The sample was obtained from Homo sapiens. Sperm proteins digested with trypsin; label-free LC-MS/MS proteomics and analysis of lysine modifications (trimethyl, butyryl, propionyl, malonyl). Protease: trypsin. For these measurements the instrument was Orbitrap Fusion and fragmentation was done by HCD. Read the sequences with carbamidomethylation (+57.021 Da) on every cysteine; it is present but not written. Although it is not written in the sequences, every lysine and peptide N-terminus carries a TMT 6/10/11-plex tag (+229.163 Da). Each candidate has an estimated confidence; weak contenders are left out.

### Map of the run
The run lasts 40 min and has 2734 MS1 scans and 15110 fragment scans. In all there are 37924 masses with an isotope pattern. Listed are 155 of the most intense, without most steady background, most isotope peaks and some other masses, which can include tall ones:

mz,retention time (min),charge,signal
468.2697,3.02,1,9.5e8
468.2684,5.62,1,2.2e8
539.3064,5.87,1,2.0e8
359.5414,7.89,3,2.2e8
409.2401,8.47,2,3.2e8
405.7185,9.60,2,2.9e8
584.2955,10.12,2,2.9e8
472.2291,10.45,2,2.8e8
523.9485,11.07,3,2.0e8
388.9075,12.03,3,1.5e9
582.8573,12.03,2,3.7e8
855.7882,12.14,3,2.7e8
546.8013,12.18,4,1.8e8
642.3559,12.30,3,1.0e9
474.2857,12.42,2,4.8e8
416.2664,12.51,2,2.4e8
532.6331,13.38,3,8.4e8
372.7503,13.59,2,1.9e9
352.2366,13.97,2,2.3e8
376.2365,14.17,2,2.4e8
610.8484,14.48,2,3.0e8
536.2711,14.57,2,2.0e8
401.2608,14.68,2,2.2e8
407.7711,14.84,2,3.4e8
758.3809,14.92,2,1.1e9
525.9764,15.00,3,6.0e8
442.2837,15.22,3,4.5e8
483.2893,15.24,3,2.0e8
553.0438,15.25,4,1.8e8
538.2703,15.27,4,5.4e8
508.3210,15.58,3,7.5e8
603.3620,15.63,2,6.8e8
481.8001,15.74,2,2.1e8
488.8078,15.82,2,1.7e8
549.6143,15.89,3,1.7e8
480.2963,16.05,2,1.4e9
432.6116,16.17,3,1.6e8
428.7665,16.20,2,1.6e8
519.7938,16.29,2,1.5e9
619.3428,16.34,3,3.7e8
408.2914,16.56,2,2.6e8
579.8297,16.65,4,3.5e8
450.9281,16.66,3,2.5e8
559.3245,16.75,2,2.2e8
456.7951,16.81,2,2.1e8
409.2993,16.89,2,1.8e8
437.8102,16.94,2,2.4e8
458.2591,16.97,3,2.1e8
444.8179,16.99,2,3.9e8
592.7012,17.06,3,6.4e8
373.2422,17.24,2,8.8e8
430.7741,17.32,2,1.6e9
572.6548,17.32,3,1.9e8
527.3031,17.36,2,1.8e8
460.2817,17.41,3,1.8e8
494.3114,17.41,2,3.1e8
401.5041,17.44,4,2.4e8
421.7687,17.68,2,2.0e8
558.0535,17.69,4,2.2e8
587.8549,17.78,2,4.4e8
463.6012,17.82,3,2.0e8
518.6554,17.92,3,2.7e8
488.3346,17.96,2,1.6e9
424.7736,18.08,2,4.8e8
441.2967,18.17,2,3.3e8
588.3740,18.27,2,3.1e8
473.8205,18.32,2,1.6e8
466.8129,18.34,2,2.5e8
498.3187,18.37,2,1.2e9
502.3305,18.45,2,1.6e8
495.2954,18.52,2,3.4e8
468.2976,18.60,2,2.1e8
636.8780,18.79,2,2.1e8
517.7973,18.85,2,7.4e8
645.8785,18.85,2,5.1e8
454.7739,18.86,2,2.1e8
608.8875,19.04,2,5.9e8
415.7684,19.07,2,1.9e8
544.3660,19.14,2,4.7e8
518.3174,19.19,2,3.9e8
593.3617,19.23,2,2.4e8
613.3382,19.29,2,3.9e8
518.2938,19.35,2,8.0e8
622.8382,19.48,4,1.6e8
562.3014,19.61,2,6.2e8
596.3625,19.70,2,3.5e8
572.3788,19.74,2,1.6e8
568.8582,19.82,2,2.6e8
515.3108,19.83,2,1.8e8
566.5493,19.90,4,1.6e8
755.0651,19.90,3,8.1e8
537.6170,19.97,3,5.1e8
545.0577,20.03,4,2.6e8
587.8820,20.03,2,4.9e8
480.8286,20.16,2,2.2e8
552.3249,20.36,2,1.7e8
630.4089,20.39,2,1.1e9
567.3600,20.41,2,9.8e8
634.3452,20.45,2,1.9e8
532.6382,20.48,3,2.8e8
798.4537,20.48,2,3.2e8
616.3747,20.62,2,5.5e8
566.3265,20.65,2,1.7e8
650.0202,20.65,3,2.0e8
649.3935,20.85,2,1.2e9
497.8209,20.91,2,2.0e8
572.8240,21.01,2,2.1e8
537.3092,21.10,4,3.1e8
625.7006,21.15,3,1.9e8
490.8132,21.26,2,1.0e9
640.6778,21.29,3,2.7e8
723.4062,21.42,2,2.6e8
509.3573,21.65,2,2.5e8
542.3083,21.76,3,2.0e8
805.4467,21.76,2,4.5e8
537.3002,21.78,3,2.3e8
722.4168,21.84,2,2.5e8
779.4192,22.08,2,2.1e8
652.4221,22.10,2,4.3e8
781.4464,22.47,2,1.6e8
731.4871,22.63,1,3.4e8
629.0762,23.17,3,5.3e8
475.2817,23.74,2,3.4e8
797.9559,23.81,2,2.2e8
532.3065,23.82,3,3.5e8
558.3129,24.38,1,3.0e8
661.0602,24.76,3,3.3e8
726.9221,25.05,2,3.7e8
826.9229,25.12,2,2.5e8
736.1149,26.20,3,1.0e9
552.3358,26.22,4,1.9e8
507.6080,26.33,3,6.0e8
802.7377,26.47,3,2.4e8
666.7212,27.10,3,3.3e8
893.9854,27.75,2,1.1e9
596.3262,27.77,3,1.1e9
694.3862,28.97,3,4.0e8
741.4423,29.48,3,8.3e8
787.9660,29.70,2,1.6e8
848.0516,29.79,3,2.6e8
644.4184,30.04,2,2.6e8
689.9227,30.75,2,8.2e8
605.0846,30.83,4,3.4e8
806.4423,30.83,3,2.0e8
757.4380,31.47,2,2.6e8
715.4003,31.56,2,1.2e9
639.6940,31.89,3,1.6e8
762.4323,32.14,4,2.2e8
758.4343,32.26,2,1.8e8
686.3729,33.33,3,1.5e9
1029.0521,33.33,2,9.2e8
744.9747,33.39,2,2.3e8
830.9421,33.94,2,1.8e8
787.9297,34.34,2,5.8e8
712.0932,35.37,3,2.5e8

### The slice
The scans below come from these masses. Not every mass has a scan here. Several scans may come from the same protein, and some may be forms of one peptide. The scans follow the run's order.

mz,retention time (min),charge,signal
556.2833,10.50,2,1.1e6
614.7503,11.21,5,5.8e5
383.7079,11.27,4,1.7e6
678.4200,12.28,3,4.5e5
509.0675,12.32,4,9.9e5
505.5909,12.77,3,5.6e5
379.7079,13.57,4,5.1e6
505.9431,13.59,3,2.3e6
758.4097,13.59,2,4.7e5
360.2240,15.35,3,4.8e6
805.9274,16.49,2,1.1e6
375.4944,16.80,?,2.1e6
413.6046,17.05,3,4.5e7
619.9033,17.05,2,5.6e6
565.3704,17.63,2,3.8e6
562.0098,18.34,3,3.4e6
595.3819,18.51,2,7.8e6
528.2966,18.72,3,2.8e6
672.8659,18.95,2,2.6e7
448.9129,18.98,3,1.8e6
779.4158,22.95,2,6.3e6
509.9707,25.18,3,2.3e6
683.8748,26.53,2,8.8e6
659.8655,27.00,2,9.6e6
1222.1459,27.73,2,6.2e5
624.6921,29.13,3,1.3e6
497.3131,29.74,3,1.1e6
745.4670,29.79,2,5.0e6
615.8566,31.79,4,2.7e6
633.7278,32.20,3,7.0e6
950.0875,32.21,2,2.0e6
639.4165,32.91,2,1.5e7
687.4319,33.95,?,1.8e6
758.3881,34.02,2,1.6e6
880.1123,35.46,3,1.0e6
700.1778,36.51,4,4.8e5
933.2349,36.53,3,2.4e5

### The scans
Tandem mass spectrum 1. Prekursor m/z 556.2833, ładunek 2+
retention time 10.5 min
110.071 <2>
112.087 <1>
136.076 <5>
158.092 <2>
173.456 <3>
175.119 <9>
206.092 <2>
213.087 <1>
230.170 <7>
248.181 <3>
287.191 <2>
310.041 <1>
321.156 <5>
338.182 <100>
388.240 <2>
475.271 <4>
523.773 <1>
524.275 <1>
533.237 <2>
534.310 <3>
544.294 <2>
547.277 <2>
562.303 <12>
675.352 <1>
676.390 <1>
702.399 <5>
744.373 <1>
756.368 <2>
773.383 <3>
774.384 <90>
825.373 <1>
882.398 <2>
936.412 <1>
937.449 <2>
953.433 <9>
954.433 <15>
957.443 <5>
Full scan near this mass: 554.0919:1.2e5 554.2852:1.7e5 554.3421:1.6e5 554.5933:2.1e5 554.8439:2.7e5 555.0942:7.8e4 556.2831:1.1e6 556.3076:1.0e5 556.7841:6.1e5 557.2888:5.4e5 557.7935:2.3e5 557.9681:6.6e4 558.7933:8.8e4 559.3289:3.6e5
Assignment: GTSSPDYR
Match probability: 99%
Source protein: TBC1 domain family member 9B (TBC1D9B, Q66K14)
Fragment assignments: y1 = 175.119, y2 = 338.182, y7 = 825.373, b1 = 287.191, b2 = 388.240, b3 = 475.271, b4 = 562.303, b6 = 774.384, b7 = 937.449, y1-NH3 = 158.092, y2-NH3 = 321.156, y4-NH3 = 533.237, b4-H2O = 544.294, b6-H2O = 756.368, a4 = 534.310, precursor-H2O++ = 547.277, int. PD = 213.087, imm. R-NH3 = 112.087, imm. Y = 136.076, intact tag = 230.170

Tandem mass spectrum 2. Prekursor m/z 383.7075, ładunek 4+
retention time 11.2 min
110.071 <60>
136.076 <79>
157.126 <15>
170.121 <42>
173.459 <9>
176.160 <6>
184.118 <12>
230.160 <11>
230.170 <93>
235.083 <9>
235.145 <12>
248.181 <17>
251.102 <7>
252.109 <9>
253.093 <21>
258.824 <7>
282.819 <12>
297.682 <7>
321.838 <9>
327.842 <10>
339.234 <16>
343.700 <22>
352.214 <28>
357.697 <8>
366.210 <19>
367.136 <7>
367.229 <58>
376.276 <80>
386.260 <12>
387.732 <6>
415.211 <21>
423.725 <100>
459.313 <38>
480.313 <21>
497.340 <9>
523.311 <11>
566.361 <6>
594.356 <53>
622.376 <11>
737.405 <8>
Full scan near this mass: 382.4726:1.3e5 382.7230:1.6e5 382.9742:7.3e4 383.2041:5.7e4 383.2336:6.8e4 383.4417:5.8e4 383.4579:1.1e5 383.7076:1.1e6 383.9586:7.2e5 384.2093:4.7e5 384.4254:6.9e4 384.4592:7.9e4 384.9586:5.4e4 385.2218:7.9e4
Assignment: HLNHDYM[+15.9949]K
Match probability: 99%
Source protein: Protein Niban 1 (NIBAN1, Q9BZQ8)
Fragment assignments: y1 = 376.276, y2 = 523.311, b1 = 367.229, b1++ = 184.118, b2 = 480.313, b3 = 594.356, b3++ = 297.682, b4++ = 366.210, b5++ = 423.725, b5+++ = 282.819, y2-CH4SO = 459.313, y3-CH4SO = 622.376, y4-CH4SO = 737.405, b4-NH3++ = 357.697, b5-NH3++ = 415.211, a1 = 339.234, a3 = 566.361, int. NH = 252.109, int. HD = 253.093, int. NHD = 367.136, imm. H = 110.071, imm. Y = 136.076, intact tag = 230.170

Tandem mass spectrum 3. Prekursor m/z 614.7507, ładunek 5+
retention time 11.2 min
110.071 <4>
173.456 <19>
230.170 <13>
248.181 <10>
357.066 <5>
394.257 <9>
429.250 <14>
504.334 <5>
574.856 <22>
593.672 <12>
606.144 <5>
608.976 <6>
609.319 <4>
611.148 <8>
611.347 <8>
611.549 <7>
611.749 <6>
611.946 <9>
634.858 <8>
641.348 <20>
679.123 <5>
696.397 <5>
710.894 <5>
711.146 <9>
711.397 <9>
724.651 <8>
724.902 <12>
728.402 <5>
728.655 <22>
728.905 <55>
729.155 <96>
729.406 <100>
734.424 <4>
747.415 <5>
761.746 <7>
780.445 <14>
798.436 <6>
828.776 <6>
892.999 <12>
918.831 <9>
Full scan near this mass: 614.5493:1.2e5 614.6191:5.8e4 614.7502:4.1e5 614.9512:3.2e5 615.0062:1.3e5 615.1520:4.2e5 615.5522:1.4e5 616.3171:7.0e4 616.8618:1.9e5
Assignment: KAEGGGGGGRPGAPAAGDGKTEQK
Match probability: 90%
Source protein: Heterogeneous nuclear ribonucleoprotein U (HNRNPU, Q00839)
Fragment assignments: y2 = 504.334, y4 = 734.424, y6++ = 574.856, y9++ = 696.397, y11++ = 780.445, y14++ = 892.999, y21+++ = 761.746, b3++ = 394.257, b10+++ = 429.250, b18+++ = 641.348, b10-NH3++ = 634.858, b13-NH3++ = 747.415, precursor-H2O^5 = 611.148, precursor-NH3^5 = 611.347, intact tag = 230.170, precursor-NH3^5 M+1 = 611.549, precursor-NH3^5 M+2 = 611.749, precursor-NH3^5 M+3 = 611.946

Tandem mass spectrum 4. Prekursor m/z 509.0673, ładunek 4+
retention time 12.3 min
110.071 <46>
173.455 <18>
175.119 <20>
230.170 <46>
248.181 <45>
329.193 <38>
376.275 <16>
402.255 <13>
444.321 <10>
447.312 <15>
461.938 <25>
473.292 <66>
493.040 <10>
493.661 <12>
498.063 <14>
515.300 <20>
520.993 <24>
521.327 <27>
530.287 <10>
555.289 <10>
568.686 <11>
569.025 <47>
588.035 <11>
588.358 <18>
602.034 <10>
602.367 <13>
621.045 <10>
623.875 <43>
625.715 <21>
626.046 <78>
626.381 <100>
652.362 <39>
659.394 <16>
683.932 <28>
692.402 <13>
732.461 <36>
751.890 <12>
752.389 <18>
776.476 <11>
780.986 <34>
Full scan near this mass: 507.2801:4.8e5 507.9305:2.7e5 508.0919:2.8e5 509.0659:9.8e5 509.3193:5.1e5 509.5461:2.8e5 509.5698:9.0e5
Assignment: TAAPPPKKPEGPR
Match probability: 99%
Source protein: Mitochondrial potassium channel ATP-binding subunit (ABCB8, Q9NUT2)
Fragment assignments: y1 = 175.119, y3 = 329.193, y5 = 555.289, y8++ = 683.932, y9++ = 732.461, y10++ = 780.986, y10+++ = 520.993, b2 = 402.255, b3 = 473.292, b8+++ = 493.661, b10+++ = 569.025, b11+++ = 588.035, intact tag = 230.170, y10+++ M+1 = 521.327

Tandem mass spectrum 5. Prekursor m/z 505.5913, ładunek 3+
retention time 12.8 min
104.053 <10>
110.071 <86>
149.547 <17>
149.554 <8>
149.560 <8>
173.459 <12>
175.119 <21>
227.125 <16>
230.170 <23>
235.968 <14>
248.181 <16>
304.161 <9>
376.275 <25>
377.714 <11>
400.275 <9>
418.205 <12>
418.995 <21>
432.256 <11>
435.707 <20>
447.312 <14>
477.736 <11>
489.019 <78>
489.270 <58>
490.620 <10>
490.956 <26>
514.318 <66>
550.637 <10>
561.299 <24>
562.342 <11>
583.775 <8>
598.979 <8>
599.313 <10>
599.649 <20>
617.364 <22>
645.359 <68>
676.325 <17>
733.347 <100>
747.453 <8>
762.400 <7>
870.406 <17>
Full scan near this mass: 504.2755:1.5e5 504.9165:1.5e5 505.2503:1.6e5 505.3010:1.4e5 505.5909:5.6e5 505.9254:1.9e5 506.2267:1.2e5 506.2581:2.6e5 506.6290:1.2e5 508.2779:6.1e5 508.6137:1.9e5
Assignment: VANMHGDETVGR
Match probability: 99%
Source protein: Carboxypeptidase M (CPM, P14384)
Fragment assignments: y1 = 175.119, y4 = 432.256, y5 = 561.299, y6 = 676.325, y7 = 733.347, y8 = 870.406, y8++ = 435.707, b2 = 400.275, b3 = 514.318, b4 = 645.359, b7++ = 477.736, b9-H2O++ = 583.775, a4 = 617.364, imm. M = 104.053, imm. H = 110.071, intact tag = 230.170

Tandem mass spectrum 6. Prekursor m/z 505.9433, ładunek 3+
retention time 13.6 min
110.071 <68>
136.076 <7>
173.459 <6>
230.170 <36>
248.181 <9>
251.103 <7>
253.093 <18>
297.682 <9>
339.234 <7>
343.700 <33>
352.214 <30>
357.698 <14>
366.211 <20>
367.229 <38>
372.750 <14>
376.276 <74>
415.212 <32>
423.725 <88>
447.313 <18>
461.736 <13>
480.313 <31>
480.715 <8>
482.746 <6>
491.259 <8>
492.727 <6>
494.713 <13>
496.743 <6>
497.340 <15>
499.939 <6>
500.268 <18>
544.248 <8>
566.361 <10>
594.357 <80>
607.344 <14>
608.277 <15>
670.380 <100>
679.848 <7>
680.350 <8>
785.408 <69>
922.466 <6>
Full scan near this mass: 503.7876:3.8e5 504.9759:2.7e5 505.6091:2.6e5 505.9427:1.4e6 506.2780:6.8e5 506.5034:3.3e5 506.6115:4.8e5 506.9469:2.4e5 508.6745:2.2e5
Compared with scan 2, the neutral mass is about 15.99 Da lighter. Recurring here: scan 2's b1, b2, b3, b3++, b4++, b5++ and y1.
Assignment: HLNHDYMK
Match probability: 99%
Source protein: Protein Niban 1 (NIBAN1, Q9BZQ8)
Fragment assignments: y1 = 376.276, y3 = 670.380, y4 = 785.408, y5 = 922.466, y5++ = 461.736, b1 = 367.229, b2 = 480.313, b3 = 594.357, b3++ = 297.682, b4++ = 366.211, b5++ = 423.725, b4-NH3++ = 357.698, b5-NH3++ = 415.212, b6-NH3++ = 496.743, a1 = 339.234, a3 = 566.361, precursor-H2O+++ = 499.939, precursor-NH3+++ = 500.268, int. HD = 253.093, imm. H = 110.071, imm. Y = 136.076, intact tag = 230.170

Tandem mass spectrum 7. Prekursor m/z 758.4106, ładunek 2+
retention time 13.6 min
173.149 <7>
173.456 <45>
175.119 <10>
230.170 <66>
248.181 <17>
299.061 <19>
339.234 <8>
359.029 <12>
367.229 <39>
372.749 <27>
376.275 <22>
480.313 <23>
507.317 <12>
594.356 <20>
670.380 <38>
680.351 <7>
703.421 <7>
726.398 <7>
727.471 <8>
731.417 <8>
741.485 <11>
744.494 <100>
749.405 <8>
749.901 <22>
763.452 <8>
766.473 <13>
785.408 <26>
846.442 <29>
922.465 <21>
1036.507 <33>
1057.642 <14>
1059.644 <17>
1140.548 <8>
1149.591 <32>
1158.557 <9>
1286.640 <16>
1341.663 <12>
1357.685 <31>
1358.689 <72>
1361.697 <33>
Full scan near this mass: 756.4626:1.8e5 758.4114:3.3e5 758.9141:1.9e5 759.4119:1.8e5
Same neutral mass as scan 6, at another charge and at about the same time. Shared peaks include that scan's b1, b2, b3, y1, y3, y4 and y5.
Assignment: HLNHDYMK
Match probability: 99%
Source protein: Protein Niban 1 (NIBAN1, Q9BZQ8)
Fragment assignments: y1 = 376.275, y2 = 507.317, y3 = 670.380, y4 = 785.408, y5 = 922.465, y6 = 1036.507, y7 = 1149.591, b1 = 367.229, b2 = 480.313, b3 = 594.356, b4 = 731.417, b5 = 846.442, b7 = 1140.548, a1 = 339.234, a4 = 703.421, precursor-H2O++ = 749.405, precursor-NH3++ = 749.901, intact tag = 230.170

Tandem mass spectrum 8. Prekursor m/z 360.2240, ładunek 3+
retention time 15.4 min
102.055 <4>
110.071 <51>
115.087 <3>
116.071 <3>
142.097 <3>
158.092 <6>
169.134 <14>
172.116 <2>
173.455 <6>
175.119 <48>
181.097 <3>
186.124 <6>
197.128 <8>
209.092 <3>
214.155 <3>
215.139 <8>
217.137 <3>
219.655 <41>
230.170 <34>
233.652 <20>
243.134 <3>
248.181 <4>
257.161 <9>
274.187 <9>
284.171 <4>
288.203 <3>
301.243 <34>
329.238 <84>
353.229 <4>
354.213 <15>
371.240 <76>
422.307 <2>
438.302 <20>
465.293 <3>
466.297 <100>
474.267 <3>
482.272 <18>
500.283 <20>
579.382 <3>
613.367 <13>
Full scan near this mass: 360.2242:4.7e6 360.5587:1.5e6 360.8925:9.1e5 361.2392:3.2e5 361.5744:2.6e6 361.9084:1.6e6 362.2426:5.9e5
Assignment: VHLEPVR
Match probability: 99%
Source protein: Carboxypeptidase Q (CPQ, Q9Y646)
Fragment assignments: y1 = 175.119, y2 = 274.187, y3 = 371.240, y3++ = 186.124, y4 = 500.283, y5 = 613.367, b1 = 329.238, b2 = 466.297, b2++ = 233.652, b3 = 579.382, y1-NH3 = 158.092, y2-NH3 = 257.161, y3-H2O = 353.229, y3-NH3 = 354.213, y4-H2O = 482.272, a1 = 301.243, a2 = 438.302, int. PV-CO = 169.134, int. PV = 197.128, int. LE-CO = 215.139, int. LE = 243.134, imm. E = 102.055, imm. H = 110.071, intact tag = 230.170

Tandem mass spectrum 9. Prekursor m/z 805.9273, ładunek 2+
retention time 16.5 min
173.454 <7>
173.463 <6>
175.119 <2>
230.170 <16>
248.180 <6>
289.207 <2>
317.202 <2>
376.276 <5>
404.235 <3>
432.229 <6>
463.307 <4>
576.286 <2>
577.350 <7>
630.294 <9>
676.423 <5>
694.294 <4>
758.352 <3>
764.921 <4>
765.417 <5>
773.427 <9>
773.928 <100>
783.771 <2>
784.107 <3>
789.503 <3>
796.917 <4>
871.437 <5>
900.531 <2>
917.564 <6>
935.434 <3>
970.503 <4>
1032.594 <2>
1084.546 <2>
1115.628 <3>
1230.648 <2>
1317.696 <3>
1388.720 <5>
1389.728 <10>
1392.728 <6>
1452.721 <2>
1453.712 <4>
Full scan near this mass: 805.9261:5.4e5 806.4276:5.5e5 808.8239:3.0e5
Assignment: SDM[+15.9949]DQIVNSK
Match probability: 99%
Source protein: Protein Niban 1 (NIBAN1, Q9BZQ8)
Fragment assignments: y1 = 376.276, y2 = 463.307, y3 = 577.350, y4 = 676.423, y5 = 789.503, y6 = 917.564, y7 = 1032.594, b1 = 317.202, b2 = 432.229, b4 = 694.294, b6 = 935.434, y6-NH3 = 900.531, y8-CH4SO = 1115.628, y9-CH4SO = 1230.648, b4-CH4SO = 630.294, b5-CH4SO = 758.352, b6-CH4SO = 871.437, b7-CH4SO = 970.503, b8-CH4SO = 1084.546, a1 = 289.207, a2 = 404.235, precursor-CH4SO++ = 773.928, precursor-H2O++ = 796.917, intact tag = 230.170

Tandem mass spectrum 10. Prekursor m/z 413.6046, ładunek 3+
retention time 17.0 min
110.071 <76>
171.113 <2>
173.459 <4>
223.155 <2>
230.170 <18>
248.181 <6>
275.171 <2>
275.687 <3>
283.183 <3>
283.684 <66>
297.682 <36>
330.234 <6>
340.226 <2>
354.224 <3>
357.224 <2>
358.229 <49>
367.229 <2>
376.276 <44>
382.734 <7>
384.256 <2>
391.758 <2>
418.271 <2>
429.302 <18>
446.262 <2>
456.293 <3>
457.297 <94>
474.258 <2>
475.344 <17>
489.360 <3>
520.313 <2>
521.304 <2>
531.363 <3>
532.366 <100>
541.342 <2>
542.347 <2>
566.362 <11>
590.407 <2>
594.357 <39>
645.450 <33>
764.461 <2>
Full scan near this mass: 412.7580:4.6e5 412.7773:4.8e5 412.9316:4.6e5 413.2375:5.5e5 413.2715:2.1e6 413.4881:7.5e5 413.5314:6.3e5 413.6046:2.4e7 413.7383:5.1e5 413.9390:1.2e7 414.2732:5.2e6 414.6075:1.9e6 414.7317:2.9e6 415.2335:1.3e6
Assignment: QVHLGVK
Match probability: 99%
Source protein: Carboxypeptidase M (CPM, P14384)
Fragment assignments: y1 = 376.276, y2 = 475.344, y3 = 532.366, y4 = 645.450, y5++ = 391.758, b1 = 358.229, b2 = 457.297, b3 = 594.357, b3++ = 297.682, b4++ = 354.224, b5 = 764.461, b5++ = 382.734, a1 = 330.234, a2 = 429.302, a3 = 566.362, int. LG = 171.113, imm. H = 110.071, intact tag = 230.170

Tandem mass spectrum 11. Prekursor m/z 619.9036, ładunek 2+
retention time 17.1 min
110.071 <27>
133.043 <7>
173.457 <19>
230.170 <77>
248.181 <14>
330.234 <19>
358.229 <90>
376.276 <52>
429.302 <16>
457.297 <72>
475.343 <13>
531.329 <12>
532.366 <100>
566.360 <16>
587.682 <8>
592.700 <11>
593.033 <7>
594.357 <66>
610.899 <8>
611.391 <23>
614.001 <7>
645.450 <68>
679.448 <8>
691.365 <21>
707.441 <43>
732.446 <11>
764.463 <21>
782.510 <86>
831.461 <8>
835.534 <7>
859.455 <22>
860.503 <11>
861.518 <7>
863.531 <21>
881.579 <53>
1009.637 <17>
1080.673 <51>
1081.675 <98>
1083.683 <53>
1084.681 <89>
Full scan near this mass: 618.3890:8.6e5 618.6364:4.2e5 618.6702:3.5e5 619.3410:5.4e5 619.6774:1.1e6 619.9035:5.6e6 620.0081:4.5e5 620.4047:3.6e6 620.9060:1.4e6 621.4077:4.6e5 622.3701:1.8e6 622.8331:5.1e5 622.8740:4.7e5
Same neutral mass as scan 10, at another charge and at about the same time. Recurring here: that scan's b1, b2, b3, b5, y1, y2, y3 and y4.
Assignment: QVHLGVK
Match probability: 99%
Source protein: Carboxypeptidase M (CPM, P14384)
Fragment assignments: y1 = 376.276, y2 = 475.343, y3 = 532.366, y4 = 645.450, y5 = 782.510, y6 = 881.579, b1 = 358.229, b2 = 457.297, b3 = 594.357, b4 = 707.441, b5 = 764.463, b6 = 863.531, a1 = 330.234, a2 = 429.302, a3 = 566.360, a4 = 679.448, a6 = 835.534, precursor-H2O++ = 610.899, precursor-NH3++ = 611.391, imm. H = 110.071, intact tag = 230.170

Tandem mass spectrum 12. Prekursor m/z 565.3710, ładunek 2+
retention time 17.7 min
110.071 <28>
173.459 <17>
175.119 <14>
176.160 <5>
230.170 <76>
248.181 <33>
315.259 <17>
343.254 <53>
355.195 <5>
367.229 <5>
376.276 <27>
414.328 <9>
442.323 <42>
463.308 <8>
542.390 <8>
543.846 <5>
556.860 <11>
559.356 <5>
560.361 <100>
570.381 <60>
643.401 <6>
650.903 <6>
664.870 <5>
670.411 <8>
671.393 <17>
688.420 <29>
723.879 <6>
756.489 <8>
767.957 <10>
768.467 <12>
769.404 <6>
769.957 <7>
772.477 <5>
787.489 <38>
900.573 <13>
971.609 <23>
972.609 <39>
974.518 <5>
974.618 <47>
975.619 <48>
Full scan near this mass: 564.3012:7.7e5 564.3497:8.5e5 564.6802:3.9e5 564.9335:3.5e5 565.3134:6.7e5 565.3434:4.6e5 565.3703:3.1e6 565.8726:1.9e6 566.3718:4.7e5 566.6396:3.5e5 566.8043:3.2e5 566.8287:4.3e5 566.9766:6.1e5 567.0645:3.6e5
Assignment: LVAGPSK
Match probability: 95%
Source protein: Soluble scavenger receptor cysteine-rich domain-containing protein SSC5D (SSC5D, A1L4H1)
Fragment assignments: y1 = 376.276, y2 = 463.308, y3 = 560.361, y5 = 688.420, y6 = 787.489, b1 = 343.254, b2 = 442.323, b4 = 570.381, y5-H2O = 670.411, y5-NH3 = 671.393, a1 = 315.259, a2 = 414.328, a4 = 542.390, precursor-NH3++ = 556.860, intact tag = 230.170

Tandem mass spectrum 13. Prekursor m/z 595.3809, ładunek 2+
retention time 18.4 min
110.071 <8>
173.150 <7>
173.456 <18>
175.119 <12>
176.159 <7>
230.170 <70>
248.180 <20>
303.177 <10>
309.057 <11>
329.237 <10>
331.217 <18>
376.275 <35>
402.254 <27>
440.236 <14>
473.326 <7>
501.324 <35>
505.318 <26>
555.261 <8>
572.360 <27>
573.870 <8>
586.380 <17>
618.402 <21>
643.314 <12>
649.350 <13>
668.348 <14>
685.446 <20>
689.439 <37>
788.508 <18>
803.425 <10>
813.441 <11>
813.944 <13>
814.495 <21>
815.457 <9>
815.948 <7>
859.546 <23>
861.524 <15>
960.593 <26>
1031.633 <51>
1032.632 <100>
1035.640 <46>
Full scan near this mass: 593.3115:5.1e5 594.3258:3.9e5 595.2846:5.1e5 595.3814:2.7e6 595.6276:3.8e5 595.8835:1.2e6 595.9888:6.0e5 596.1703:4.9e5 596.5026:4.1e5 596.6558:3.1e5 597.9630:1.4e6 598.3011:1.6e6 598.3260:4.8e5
Assignment: TAVAIEK
Match probability: 99%
Source protein: Protein Niban 1 (NIBAN1, Q9BZQ8)
Fragment assignments: y1 = 376.275, y2 = 505.318, y3 = 618.402, y4 = 689.439, y5 = 788.508, y6 = 859.546, b1 = 331.217, b2 = 402.254, b3 = 501.324, b4 = 572.360, b5 = 685.446, a3 = 473.326, precursor-H2O++ = 586.380, intact tag = 230.170

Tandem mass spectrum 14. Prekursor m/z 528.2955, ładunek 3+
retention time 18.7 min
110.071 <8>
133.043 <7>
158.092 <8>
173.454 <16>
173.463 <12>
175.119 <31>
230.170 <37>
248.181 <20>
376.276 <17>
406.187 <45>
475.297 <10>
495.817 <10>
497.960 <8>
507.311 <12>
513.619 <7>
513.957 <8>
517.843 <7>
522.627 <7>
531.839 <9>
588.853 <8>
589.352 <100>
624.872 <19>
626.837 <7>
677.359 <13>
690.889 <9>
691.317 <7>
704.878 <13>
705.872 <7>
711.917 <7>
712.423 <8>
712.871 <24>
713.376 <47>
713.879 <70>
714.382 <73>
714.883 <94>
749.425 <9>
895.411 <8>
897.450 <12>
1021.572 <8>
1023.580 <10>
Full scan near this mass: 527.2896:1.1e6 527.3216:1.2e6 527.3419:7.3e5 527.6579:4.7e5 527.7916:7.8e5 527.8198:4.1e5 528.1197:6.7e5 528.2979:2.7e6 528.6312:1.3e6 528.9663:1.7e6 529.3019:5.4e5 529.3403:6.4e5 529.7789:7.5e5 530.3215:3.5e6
Assignment: TKGFGLDACR
Match probability: 99%
Source protein: Calpain-11 (CAPN11, Q9UMQ6)
Fragment assignments: y1 = 175.119, y3 = 406.187, y6 = 691.317, y8 = 895.411, y9++ = 626.837, b5++ = 475.297, b6++ = 531.839, b7++ = 589.352, b8++ = 624.872, y1-NH3 = 158.092, precursor-NH3+++ = 522.627, imm. C(cam) = 133.043, intact tag = 230.170

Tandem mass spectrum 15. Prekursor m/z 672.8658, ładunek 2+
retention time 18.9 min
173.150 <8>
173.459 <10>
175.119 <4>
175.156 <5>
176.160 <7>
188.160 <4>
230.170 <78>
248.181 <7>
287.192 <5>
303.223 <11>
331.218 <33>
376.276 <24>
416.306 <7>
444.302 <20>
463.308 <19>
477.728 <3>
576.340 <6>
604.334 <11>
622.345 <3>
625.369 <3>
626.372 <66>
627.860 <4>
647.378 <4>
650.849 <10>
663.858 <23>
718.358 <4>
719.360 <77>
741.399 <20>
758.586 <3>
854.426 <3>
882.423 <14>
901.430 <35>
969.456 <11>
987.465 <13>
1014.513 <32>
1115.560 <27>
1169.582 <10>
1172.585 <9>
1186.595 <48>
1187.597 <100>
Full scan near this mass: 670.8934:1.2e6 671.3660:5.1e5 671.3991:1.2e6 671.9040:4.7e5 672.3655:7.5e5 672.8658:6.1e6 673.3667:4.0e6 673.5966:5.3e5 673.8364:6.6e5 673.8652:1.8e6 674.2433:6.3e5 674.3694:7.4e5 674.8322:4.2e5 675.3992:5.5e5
Assignment: TLCDYSK
Match probability: 99%
Source protein: Protein arginine N-methyltransferase 5 (PRMT5, O14744)
Fragment assignments: y1 = 376.276, y2 = 463.308, y3 = 626.372, y4 = 741.399, y5 = 901.430, y6 = 1014.513, b1 = 331.218, b2 = 444.302, b3 = 604.334, b4 = 719.360, b5 = 882.423, b6 = 969.456, a1 = 303.223, a2 = 416.306, a3 = 576.340, a5 = 854.426, precursor-H2O++ = 663.858, intact tag = 230.170

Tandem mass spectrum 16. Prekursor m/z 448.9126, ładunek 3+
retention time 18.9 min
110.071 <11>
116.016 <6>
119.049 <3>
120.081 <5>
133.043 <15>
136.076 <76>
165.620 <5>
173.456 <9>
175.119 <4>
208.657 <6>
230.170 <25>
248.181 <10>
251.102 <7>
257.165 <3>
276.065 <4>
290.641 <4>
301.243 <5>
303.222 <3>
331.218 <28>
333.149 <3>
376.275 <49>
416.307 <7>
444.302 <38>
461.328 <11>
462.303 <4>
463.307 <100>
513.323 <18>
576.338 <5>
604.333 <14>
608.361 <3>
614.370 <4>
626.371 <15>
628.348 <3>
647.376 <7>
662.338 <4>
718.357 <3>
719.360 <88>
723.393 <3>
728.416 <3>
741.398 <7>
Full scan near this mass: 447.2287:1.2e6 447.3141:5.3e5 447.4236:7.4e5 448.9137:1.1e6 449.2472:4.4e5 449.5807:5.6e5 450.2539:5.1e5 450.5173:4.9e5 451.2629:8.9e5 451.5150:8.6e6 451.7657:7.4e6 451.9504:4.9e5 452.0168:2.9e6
Same neutral mass as scan 15, in a different charge state and at about the same time. The peaks in common include that scan's b1, b2, b3, b4, y1, y2, y3 and y4.
Assignment: TLCDYSK
Match probability: 99%
Source protein: Protein arginine N-methyltransferase 5 (PRMT5, O14744)
Fragment assignments: y1 = 376.275, y2 = 463.307, y3 = 626.371, y4 = 741.398, b1 = 331.218, b2 = 444.302, b3 = 604.333, b4 = 719.360, y3-H2O = 608.361, y4-H2O = 723.393, a1 = 303.222, a2 = 416.307, a3 = 576.338, int. YS = 251.102, int. CD = 276.065, imm. C(cam) = 133.043, imm. Y = 136.076, intact tag = 230.170

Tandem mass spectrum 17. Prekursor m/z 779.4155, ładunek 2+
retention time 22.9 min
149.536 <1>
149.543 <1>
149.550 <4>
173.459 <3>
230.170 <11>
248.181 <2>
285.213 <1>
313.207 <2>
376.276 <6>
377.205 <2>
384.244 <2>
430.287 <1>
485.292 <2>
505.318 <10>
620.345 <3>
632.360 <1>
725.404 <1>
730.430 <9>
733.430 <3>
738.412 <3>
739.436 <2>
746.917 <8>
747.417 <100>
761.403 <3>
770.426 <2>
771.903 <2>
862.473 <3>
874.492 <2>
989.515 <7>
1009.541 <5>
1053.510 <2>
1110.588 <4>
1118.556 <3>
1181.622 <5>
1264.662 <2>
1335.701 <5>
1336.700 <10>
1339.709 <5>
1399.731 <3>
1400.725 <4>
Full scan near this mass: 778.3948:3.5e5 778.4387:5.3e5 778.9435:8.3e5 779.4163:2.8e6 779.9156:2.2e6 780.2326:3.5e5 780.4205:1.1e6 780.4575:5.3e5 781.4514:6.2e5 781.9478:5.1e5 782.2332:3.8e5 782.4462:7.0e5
Assignment: M[+15.9949]ATFEIDEK
Match probability: 99%
Source protein: Insulin-degrading enzyme (IDE, P14735)
Fragment assignments: y1 = 376.276, y2 = 505.318, y3 = 620.345, y4 = 733.430, y5 = 862.473, y6 = 1009.541, y7 = 1110.588, y8 = 1181.622, b1 = 377.205, b7 = 1053.510, b2-CH4SO = 384.244, b3-CH4SO = 485.292, b4-CH4SO = 632.360, b5-CH4SO = 761.403, b6-CH4SO = 874.492, b7-CH4SO = 989.515, b8-CH4SO = 1118.556, precursor-CH4SO++ = 747.417, intact tag = 230.170

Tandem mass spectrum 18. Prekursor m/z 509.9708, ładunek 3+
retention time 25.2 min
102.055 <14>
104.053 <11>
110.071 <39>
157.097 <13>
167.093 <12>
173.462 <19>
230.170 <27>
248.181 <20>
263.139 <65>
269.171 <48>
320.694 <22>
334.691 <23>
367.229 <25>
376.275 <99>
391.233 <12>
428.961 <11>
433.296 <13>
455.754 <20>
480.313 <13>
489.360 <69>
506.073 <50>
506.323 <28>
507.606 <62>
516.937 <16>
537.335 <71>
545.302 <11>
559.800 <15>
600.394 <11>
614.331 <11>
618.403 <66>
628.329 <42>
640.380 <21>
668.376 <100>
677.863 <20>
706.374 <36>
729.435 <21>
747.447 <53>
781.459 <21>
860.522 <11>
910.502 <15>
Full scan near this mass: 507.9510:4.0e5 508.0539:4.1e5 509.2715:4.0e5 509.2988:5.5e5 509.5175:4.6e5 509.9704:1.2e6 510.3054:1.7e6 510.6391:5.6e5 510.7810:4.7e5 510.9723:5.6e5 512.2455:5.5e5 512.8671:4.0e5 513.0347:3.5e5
Assignment: HLGMLEELK
Match probability: 99%
Source protein: Cilia- and flagella-associated protein 184 (CFAP184, Q2M329)
Fragment assignments: y1 = 376.275, y2 = 489.360, y3 = 618.403, y4 = 747.447, y5 = 860.522, b1 = 367.229, b2 = 480.313, b3 = 537.335, b3++ = 269.171, b4 = 668.376, b4++ = 334.691, b5 = 781.459, b5++ = 391.233, b6 = 910.502, b6++ = 455.754, y3-H2O = 600.394, y4-H2O = 729.435, a4 = 640.380, imm. E = 102.055, imm. M = 104.053, imm. H = 110.071, intact tag = 230.170

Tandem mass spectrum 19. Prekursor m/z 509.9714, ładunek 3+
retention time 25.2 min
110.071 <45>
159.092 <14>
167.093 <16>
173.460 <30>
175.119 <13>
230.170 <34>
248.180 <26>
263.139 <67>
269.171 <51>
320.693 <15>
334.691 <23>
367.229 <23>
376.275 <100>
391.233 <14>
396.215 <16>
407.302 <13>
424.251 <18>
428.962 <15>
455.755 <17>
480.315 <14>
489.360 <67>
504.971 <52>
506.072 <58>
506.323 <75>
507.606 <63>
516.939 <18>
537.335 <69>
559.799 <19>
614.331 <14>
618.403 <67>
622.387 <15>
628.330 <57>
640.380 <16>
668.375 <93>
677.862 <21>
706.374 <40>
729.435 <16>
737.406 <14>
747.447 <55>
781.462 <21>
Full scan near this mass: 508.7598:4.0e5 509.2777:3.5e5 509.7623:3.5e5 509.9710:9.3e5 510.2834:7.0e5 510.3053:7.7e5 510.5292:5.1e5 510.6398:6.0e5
Same precursor as scan 18 and at about the same time. The peaks in common include scan 18's b4++, b5, b5++, b6++, y1, y2, y3 and y4.
Assignment: HLGMLEELK
Match probability: 99%
Source protein: Cilia- and flagella-associated protein 184 (CFAP184, Q2M329)
Fragment assignments: y1 = 376.275, y2 = 489.360, y3 = 618.403, y4 = 747.447, b1 = 367.229, b2 = 480.315, b3 = 537.335, b3++ = 269.171, b4 = 668.375, b4++ = 334.691, b5 = 781.462, b5++ = 391.233, b6++ = 455.755, y4-H2O = 729.435, a4 = 640.380, imm. H = 110.071, intact tag = 230.170

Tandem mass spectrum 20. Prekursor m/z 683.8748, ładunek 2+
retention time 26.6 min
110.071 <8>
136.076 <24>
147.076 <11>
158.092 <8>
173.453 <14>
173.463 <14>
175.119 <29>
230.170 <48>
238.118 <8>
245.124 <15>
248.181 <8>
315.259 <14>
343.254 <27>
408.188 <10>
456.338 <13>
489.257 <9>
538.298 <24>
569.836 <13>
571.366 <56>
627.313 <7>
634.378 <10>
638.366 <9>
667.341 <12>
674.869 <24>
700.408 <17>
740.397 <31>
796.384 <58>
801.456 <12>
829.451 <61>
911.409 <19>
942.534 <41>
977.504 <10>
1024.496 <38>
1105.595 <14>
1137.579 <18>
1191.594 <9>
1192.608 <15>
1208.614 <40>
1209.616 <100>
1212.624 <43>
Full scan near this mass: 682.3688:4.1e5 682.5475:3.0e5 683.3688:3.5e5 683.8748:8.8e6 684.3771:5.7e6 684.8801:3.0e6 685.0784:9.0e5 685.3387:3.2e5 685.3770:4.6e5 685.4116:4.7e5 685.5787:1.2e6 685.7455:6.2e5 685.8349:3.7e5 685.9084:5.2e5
Assignment: LLDEELYSR
Match probability: 99%
Source protein: Ubiquitin-like modifier-activating enzyme 7 (UBA7, P41226)
Fragment assignments: y1 = 175.119, y4 = 538.298, y5 = 667.341, y6 = 796.384, y7 = 911.409, y8 = 1024.496, b1 = 343.254, b2 = 456.338, b3 = 571.366, b4 = 700.408, b5 = 829.451, b6 = 942.534, b7 = 1105.595, y1-NH3 = 158.092, y2-NH3 = 245.124, y3-NH3 = 408.188, a1 = 315.259, a5 = 801.456, precursor-H2O++ = 674.869, imm. Y = 136.076, intact tag = 230.170

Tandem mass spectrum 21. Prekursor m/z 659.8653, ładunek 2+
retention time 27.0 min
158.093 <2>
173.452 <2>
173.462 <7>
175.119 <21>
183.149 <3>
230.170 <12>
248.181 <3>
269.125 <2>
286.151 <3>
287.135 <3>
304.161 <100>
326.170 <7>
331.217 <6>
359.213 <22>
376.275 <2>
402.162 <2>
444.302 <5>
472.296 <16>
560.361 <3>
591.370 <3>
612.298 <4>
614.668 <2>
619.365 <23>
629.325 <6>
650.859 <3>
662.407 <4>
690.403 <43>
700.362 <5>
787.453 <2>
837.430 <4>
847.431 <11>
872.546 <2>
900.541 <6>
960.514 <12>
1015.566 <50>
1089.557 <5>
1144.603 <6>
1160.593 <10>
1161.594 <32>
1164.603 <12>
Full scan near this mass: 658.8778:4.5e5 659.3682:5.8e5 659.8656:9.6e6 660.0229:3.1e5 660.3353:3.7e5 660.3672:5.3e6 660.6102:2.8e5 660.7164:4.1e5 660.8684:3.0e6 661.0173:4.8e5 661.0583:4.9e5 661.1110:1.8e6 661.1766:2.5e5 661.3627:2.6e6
Assignment: EIFAPLDER
Match probability: 99%
Source protein: Syntaxin-binding protein 6 (STXBP6, Q8NFX7)
Fragment assignments: y1 = 175.119, y2 = 304.161, y5 = 629.325, y6 = 700.362, y7 = 847.431, y8 = 960.514, b1 = 359.213, b2 = 472.296, b3 = 619.365, b4 = 690.403, b5 = 787.453, b6 = 900.541, b7 = 1015.566, b8 = 1144.603, y1-NH3 = 158.093, y2-H2O = 286.151, y2-NH3 = 287.135, y3-NH3 = 402.162, y5-NH3 = 612.298, a1 = 331.217, a2 = 444.302, a3 = 591.370, a4 = 662.407, a6 = 872.546, precursor-H2O++ = 650.859, int. PLD = 326.170, intact tag = 230.170

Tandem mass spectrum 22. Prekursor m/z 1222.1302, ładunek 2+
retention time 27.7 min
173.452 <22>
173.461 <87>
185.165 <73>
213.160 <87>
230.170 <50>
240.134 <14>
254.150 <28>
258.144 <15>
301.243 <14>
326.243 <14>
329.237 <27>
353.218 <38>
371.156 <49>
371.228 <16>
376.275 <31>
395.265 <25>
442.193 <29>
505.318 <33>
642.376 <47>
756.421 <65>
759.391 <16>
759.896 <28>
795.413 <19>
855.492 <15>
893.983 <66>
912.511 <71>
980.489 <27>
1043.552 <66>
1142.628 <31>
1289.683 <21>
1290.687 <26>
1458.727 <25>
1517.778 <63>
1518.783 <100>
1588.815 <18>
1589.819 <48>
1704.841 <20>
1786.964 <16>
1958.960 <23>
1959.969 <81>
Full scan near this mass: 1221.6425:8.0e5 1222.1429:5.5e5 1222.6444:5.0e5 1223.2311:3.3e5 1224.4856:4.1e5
Assignment: unassigned

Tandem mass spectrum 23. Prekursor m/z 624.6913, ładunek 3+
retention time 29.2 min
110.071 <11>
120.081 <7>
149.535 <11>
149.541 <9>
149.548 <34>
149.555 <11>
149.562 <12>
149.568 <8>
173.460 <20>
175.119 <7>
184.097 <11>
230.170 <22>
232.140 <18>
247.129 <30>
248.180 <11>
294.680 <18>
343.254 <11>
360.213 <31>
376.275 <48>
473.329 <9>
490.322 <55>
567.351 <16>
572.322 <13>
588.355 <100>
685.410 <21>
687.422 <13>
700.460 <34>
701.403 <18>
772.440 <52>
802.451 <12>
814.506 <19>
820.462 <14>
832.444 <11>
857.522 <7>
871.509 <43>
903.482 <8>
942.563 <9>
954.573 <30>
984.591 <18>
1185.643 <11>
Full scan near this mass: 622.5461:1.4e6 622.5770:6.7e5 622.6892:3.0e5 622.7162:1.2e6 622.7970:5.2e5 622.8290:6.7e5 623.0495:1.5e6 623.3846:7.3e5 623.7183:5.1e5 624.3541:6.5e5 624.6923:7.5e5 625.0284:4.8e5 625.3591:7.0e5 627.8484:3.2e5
Assignment: LFPLNQQDVPDK
Match probability: 99%
Source protein: Translation initiation factor eIF2B subunit alpha (EIF2B1, Q14232)
Fragment assignments: y1 = 376.275, y3 = 588.355, y3++ = 294.680, y4 = 687.422, y5 = 802.451, b1 = 343.254, b2 = 490.322, b4 = 700.460, b5 = 814.506, b6 = 942.563, b8 = 1185.643, imm. F = 120.081, intact tag = 230.170

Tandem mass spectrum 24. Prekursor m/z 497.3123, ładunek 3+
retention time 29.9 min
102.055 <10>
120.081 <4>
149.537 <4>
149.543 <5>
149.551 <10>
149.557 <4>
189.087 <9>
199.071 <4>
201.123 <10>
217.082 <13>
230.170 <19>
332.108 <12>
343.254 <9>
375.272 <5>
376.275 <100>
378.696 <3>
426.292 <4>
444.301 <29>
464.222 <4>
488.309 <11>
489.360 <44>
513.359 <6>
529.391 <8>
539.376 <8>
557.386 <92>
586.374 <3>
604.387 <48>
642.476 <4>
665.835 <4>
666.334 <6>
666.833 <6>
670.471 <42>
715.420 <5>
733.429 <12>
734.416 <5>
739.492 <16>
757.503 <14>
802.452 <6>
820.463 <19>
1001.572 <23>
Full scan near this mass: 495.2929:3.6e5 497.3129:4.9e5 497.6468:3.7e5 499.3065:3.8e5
Assignment: LTLISEDIK
Match probability: 99%
Source protein: Tyrosine-protein phosphatase non-receptor type 1 (PTPN1, P18031)
Fragment assignments: y1 = 376.275, y2 = 489.360, y3 = 604.387, y4 = 733.429, y5 = 820.463, b1 = 343.254, b2 = 444.301, b3 = 557.386, b4 = 670.471, b5 = 757.503, b7 = 1001.572, y3-H2O = 586.374, y4-H2O = 715.420, y5-H2O = 802.452, b2-H2O = 426.292, b3-H2O = 539.376, b5-H2O = 739.492, a3 = 529.391, a4 = 642.476, int. SE-CO = 189.087, int. SE-H2O = 199.071, int. IS = 201.123, int. SE = 217.082, int. SED = 332.108, imm. E = 102.055, intact tag = 230.170

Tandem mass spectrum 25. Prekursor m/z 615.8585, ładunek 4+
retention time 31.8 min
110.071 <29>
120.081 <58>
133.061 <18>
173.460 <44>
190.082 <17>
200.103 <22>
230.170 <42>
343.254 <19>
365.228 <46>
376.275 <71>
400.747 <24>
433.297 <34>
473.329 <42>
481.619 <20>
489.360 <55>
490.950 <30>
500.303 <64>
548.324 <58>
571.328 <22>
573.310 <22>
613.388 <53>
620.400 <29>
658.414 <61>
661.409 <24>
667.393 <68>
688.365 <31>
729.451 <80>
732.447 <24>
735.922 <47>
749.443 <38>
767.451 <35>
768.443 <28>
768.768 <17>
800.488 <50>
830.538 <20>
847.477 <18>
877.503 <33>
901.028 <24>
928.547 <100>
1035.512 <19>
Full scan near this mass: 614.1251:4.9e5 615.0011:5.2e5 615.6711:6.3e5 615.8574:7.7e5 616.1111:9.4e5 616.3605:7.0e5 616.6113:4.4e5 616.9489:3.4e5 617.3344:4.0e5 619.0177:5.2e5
Assignment: FLLEDEKHIQEMLK
Match probability: 98%
Source protein: Gamma-tubulin complex component 6 (TUBGCP6, Q96RT7)
Fragment assignments: y1 = 376.275, y2 = 489.360, y3 = 620.400, y4 = 749.443, y5 = 877.503, b4 = 732.447, b5 = 847.477, b7++ = 667.393, b8++ = 735.922, b8+++ = 490.950, b10+++ = 571.328, imm. H = 110.071, imm. F = 120.081, intact tag = 230.170

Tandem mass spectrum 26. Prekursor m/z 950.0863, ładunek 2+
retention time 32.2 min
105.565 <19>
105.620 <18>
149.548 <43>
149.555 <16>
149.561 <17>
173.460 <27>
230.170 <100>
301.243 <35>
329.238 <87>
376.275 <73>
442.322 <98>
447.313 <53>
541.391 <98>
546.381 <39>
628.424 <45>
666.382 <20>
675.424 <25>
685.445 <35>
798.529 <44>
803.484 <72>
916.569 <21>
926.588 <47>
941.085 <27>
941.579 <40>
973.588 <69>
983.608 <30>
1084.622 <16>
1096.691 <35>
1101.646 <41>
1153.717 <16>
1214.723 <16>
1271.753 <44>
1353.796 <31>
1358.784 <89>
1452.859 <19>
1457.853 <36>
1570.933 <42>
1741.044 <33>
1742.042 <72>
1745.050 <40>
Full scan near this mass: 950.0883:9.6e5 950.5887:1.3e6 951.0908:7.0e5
Assignment: VLVSGLQGLGAEVAK
Match probability: 99%
Source protein: Ubiquitin-like modifier-activating enzyme 7 (UBA7, P41226)
Fragment assignments: y1 = 376.275, y2 = 447.313, y3 = 546.381, y4 = 675.424, y6 = 803.484, y7 = 916.569, y8 = 973.588, y9 = 1101.646, y10 = 1214.723, y11 = 1271.753, y12 = 1358.784, y13 = 1457.853, y14 = 1570.933, b1 = 329.238, b2 = 442.322, b3 = 541.391, b4 = 628.424, b5 = 685.445, b6 = 798.529, b7 = 926.588, b8 = 983.608, b9 = 1096.691, b10 = 1153.717, b12 = 1353.796, b13 = 1452.859, y9-NH3 = 1084.622, a1 = 301.243, precursor-H2O++ = 941.085, precursor-NH3++ = 941.579, intact tag = 230.170

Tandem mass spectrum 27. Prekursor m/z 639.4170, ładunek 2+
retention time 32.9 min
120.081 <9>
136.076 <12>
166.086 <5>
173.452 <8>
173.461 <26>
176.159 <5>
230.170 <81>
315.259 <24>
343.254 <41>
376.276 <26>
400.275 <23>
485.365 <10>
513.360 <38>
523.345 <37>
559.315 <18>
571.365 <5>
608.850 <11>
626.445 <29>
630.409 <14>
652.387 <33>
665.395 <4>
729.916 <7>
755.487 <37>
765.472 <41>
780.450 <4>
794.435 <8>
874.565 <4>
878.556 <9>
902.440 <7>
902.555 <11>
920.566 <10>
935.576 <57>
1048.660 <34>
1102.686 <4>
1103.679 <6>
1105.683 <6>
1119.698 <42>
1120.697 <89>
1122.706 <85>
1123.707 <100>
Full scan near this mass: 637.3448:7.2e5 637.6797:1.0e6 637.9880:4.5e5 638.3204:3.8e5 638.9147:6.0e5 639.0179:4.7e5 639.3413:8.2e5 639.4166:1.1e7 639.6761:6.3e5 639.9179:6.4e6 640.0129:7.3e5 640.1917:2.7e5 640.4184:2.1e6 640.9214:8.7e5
Assignment: LGLLEFK
Match probability: 99%
Source protein: Calpain-11 (CAPN11, Q9UMQ6)
Fragment assignments: y1 = 376.276, y2 = 523.345, y3 = 652.387, y4 = 765.472, y5 = 878.556, y6 = 935.576, b1 = 343.254, b2 = 400.275, b3 = 513.360, b4 = 626.445, b5 = 755.487, b6 = 902.555, a1 = 315.259, a3 = 485.365, a6 = 874.565, precursor-H2O++ = 630.409, imm. F = 120.081, intact tag = 230.170

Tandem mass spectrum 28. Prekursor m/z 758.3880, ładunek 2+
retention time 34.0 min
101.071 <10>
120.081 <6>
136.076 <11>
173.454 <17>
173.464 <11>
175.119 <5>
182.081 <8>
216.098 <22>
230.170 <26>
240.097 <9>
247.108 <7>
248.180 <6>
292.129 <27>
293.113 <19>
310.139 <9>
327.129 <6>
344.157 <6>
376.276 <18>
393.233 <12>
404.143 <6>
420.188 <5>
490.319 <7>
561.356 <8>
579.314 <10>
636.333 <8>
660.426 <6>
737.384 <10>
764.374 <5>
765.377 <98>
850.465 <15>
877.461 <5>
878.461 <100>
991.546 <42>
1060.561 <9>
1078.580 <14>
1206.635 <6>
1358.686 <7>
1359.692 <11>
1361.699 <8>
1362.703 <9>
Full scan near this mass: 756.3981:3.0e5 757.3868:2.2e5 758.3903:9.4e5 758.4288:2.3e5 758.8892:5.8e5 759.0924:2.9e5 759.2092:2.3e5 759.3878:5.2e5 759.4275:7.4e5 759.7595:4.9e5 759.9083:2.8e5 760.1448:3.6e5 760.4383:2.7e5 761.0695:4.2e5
Assignment: YWGEIISQQY
Match probability: 99%
Source protein: Insulin-degrading enzyme (IDE, P14735)
Fragment assignments: y1 = 182.081, y2 = 310.139, b1 = 393.233, b2 = 579.314, b3 = 636.333, b4 = 765.377, b5 = 878.461, b6 = 991.546, b7 = 1078.580, b8 = 1206.635, y2-H2O = 292.129, y2-NH3 = 293.113, y3-H2O = 420.188, b7-H2O = 1060.561, a4 = 737.384, a5 = 850.465, int. SQ = 216.098, int. SQQ = 344.157, imm. Q = 101.071, imm. Y = 136.076, intact tag = 230.170

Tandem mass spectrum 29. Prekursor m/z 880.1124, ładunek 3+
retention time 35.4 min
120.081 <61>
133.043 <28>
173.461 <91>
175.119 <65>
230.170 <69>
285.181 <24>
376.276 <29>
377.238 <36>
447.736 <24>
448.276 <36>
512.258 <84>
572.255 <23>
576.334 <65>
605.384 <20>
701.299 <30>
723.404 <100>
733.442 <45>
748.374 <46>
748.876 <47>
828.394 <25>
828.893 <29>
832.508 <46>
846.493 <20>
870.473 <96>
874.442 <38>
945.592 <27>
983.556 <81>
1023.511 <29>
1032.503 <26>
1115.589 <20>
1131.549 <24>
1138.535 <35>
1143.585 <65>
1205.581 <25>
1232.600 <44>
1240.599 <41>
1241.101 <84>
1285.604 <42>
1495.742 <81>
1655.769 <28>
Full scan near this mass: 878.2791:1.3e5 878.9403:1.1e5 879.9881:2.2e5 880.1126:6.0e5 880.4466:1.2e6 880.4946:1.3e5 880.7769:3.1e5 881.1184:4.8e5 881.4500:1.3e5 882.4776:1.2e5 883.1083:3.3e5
Assignment: FAQFFLCPLFDESCKDR
Match probability: 99%
Source protein: Insulin-degrading enzyme (IDE, P14735)
Fragment assignments: y1 = 175.119, y5++ = 447.736, y6 = 1023.511, y6++ = 512.258, y7 = 1138.535, y8 = 1285.604, y10 = 1495.742, y10++ = 748.374, y11 = 1655.769, y11++ = 828.394, y16++ = 1131.549, b1 = 377.238, b2 = 448.276, b3 = 576.334, b4 = 723.404, b5 = 870.473, b6 = 983.556, b7 = 1143.585, b16++ = 1232.600, a7 = 1115.589, precursor-NH3+++ = 874.442, imm. F = 120.081, imm. C(cam) = 133.043, intact tag = 230.170, y10++ M+1 = 748.876, y11++ M+1 = 828.893

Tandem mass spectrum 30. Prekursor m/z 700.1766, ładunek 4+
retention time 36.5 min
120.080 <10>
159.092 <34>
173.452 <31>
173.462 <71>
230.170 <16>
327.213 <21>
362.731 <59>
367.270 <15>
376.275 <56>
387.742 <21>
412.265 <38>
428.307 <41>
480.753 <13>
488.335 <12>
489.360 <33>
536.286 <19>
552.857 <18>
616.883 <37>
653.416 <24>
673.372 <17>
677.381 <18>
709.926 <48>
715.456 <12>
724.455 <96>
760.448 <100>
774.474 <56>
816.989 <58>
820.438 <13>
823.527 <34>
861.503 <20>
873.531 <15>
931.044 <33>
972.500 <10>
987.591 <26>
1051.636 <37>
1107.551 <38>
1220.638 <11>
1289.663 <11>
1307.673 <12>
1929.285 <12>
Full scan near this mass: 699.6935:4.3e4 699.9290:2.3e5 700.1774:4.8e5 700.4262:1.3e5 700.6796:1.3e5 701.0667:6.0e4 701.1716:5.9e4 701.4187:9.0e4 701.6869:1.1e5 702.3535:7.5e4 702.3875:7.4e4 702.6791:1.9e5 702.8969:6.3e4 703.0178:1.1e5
Assignment: VVPQAVLDLLTWQELEKK at M+1
Match probability: 99%
Source protein: E3 ubiquitin-protein ligase HECTD3 (HECTD3, Q5T447)
Fragment assignments: y1 = 376.275, y2++ = 367.270, y4++ = 488.335, y5++ = 552.857, y6++ = 616.883, y7++ = 709.926, y8++ = 760.448, y9++ = 816.989, y10++ = 873.531, y11++ = 931.044, y12++ = 987.591, b2 = 428.307, b4 = 653.416, b5 = 724.455, b6 = 823.527, b8 = 1051.636, imm. W = 159.092, intact tag = 230.170

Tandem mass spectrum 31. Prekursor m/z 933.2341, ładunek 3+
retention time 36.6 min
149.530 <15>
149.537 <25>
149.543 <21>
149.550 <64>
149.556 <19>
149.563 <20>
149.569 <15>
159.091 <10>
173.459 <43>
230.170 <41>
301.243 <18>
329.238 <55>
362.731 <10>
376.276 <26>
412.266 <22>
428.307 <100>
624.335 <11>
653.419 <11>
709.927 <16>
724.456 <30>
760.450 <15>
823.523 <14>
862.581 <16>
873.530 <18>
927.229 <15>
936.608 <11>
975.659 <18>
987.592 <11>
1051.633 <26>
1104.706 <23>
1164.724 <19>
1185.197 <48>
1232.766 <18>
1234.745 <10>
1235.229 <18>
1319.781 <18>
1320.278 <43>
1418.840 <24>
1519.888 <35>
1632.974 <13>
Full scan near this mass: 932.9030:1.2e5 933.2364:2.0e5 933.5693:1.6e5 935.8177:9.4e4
Assignment: VVPQAVLDLLTWQELEKK at M+1
Match probability: 99%
Source protein: E3 ubiquitin-protein ligase HECTD3 (HECTD3, Q5T447)
Fragment assignments: y1 = 376.276, y3 = 862.581, y4 = 975.659, y5 = 1104.706, y6 = 1232.766, y7 = 1418.840, y7++ = 709.927, y8 = 1519.888, y8++ = 760.450, y9 = 1632.974, y10++ = 873.530, y12++ = 987.592, y16++ = 1185.197, y17++ = 1234.745, b1 = 329.238, b2 = 428.307, b4 = 653.419, b5 = 724.456, b6 = 823.523, b7 = 936.608, b8 = 1051.633, b9 = 1164.724, a1 = 301.243, precursor-NH3+++ = 927.229, int. PQAVLD = 624.335, imm. W = 159.091, intact tag = 230.170

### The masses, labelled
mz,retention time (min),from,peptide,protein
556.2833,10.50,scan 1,GTSSPDYR,TBC1D9B
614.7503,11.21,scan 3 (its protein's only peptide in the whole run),KAEGGGGGGRPGAPAAGDGKTEQK,HNRNPU (rests on one peptide)
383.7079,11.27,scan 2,HLNHDYM[+15.9949]K,NIBAN1
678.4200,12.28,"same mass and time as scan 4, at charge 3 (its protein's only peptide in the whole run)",TAAPPPKKPEGPR,ABCB8 (rests on one peptide)
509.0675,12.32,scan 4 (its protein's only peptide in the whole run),TAAPPPKKPEGPR,ABCB8 (rests on one peptide)
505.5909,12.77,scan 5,VANMHGDETVGR,CPM
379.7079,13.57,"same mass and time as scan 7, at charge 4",HLNHDYMK,NIBAN1
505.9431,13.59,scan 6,HLNHDYMK,NIBAN1
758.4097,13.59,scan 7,HLNHDYMK,NIBAN1
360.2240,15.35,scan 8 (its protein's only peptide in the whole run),VHLEPVR,CPQ (rests on one peptide)
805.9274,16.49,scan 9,SDM[+15.9949]DQIVNSK,NIBAN1
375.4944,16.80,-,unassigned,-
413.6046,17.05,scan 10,QVHLGVK,CPM
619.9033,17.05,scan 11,QVHLGVK,CPM
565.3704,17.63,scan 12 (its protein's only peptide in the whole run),LVAGPSK,SSC5D (rests on one peptide)
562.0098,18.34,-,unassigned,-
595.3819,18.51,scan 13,TAVAIEK,NIBAN1
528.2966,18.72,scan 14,TKGFGLDACR,CAPN11
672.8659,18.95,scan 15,TLCDYSK,PRMT5
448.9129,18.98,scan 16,TLCDYSK,PRMT5
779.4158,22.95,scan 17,M[+15.9949]ATFEIDEK,IDE
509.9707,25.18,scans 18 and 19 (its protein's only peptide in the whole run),HLGMLEELK,CFAP184 (rests on one peptide)
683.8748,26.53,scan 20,LLDEELYSR,UBA7
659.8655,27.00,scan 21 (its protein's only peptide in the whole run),EIFAPLDER,STXBP6 (rests on one peptide)
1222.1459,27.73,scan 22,unassigned,-
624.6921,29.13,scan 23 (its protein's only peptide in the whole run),LFPLNQQDVPDK,EIF2B1 (rests on one peptide)
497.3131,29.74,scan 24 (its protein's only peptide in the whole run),LTLISEDIK,PTPN1 (rests on one peptide)
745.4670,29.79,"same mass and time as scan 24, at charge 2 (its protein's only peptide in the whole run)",LTLISEDIK,PTPN1 (rests on one peptide)
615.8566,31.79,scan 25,FLLEDEKHIQEMLK,TUBGCP6
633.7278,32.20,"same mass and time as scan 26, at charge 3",VLVSGLQGLGAEVAK,UBA7
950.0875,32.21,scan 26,VLVSGLQGLGAEVAK,UBA7
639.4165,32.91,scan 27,LGLLEFK,CAPN11
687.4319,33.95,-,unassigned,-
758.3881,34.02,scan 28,YWGEIISQQY,IDE
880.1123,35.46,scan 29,FAQFFLCPLFDESCKDR,IDE
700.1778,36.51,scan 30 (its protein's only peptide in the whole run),VVPQAVLDLLTWQELEKK at M+1,HECTD3 (rests on one peptide)
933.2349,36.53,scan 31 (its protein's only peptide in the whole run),VVPQAVLDLLTWQELEKK at M+1,HECTD3 (rests on one peptide)

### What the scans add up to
- Scans 2, 6, 7, 9 and 13: 3 peptides of Protein Niban 1 (NIBAN1, Q9BZQ8). These scans cover residues 197-204, 311-320 and 469-475 of its 928 residues.
- Scans 5, 10 and 11: 2 peptides of Carboxypeptidase M (CPM, P14384). These scans cover residues 79-90 and 310-316 of its 443 residues.
- Scans 14 and 27: 2 peptides of Calpain-11 (CAPN11, Q9UMQ6). These scans cover residues 607-616 and 630-636 of its 739 residues.
- Scans 17, 28 and 29: 3 peptides of Insulin-degrading enzyme (IDE, P14735). These scans cover residues 165-181, 649-657 and 907-916 of its 1019 residues.
- Scans 20 and 26: 2 peptides of Ubiquitin-like modifier-activating enzyme 7 (UBA7, P41226). These scans cover residues 9-17 and 35-49 of its 1012 residues.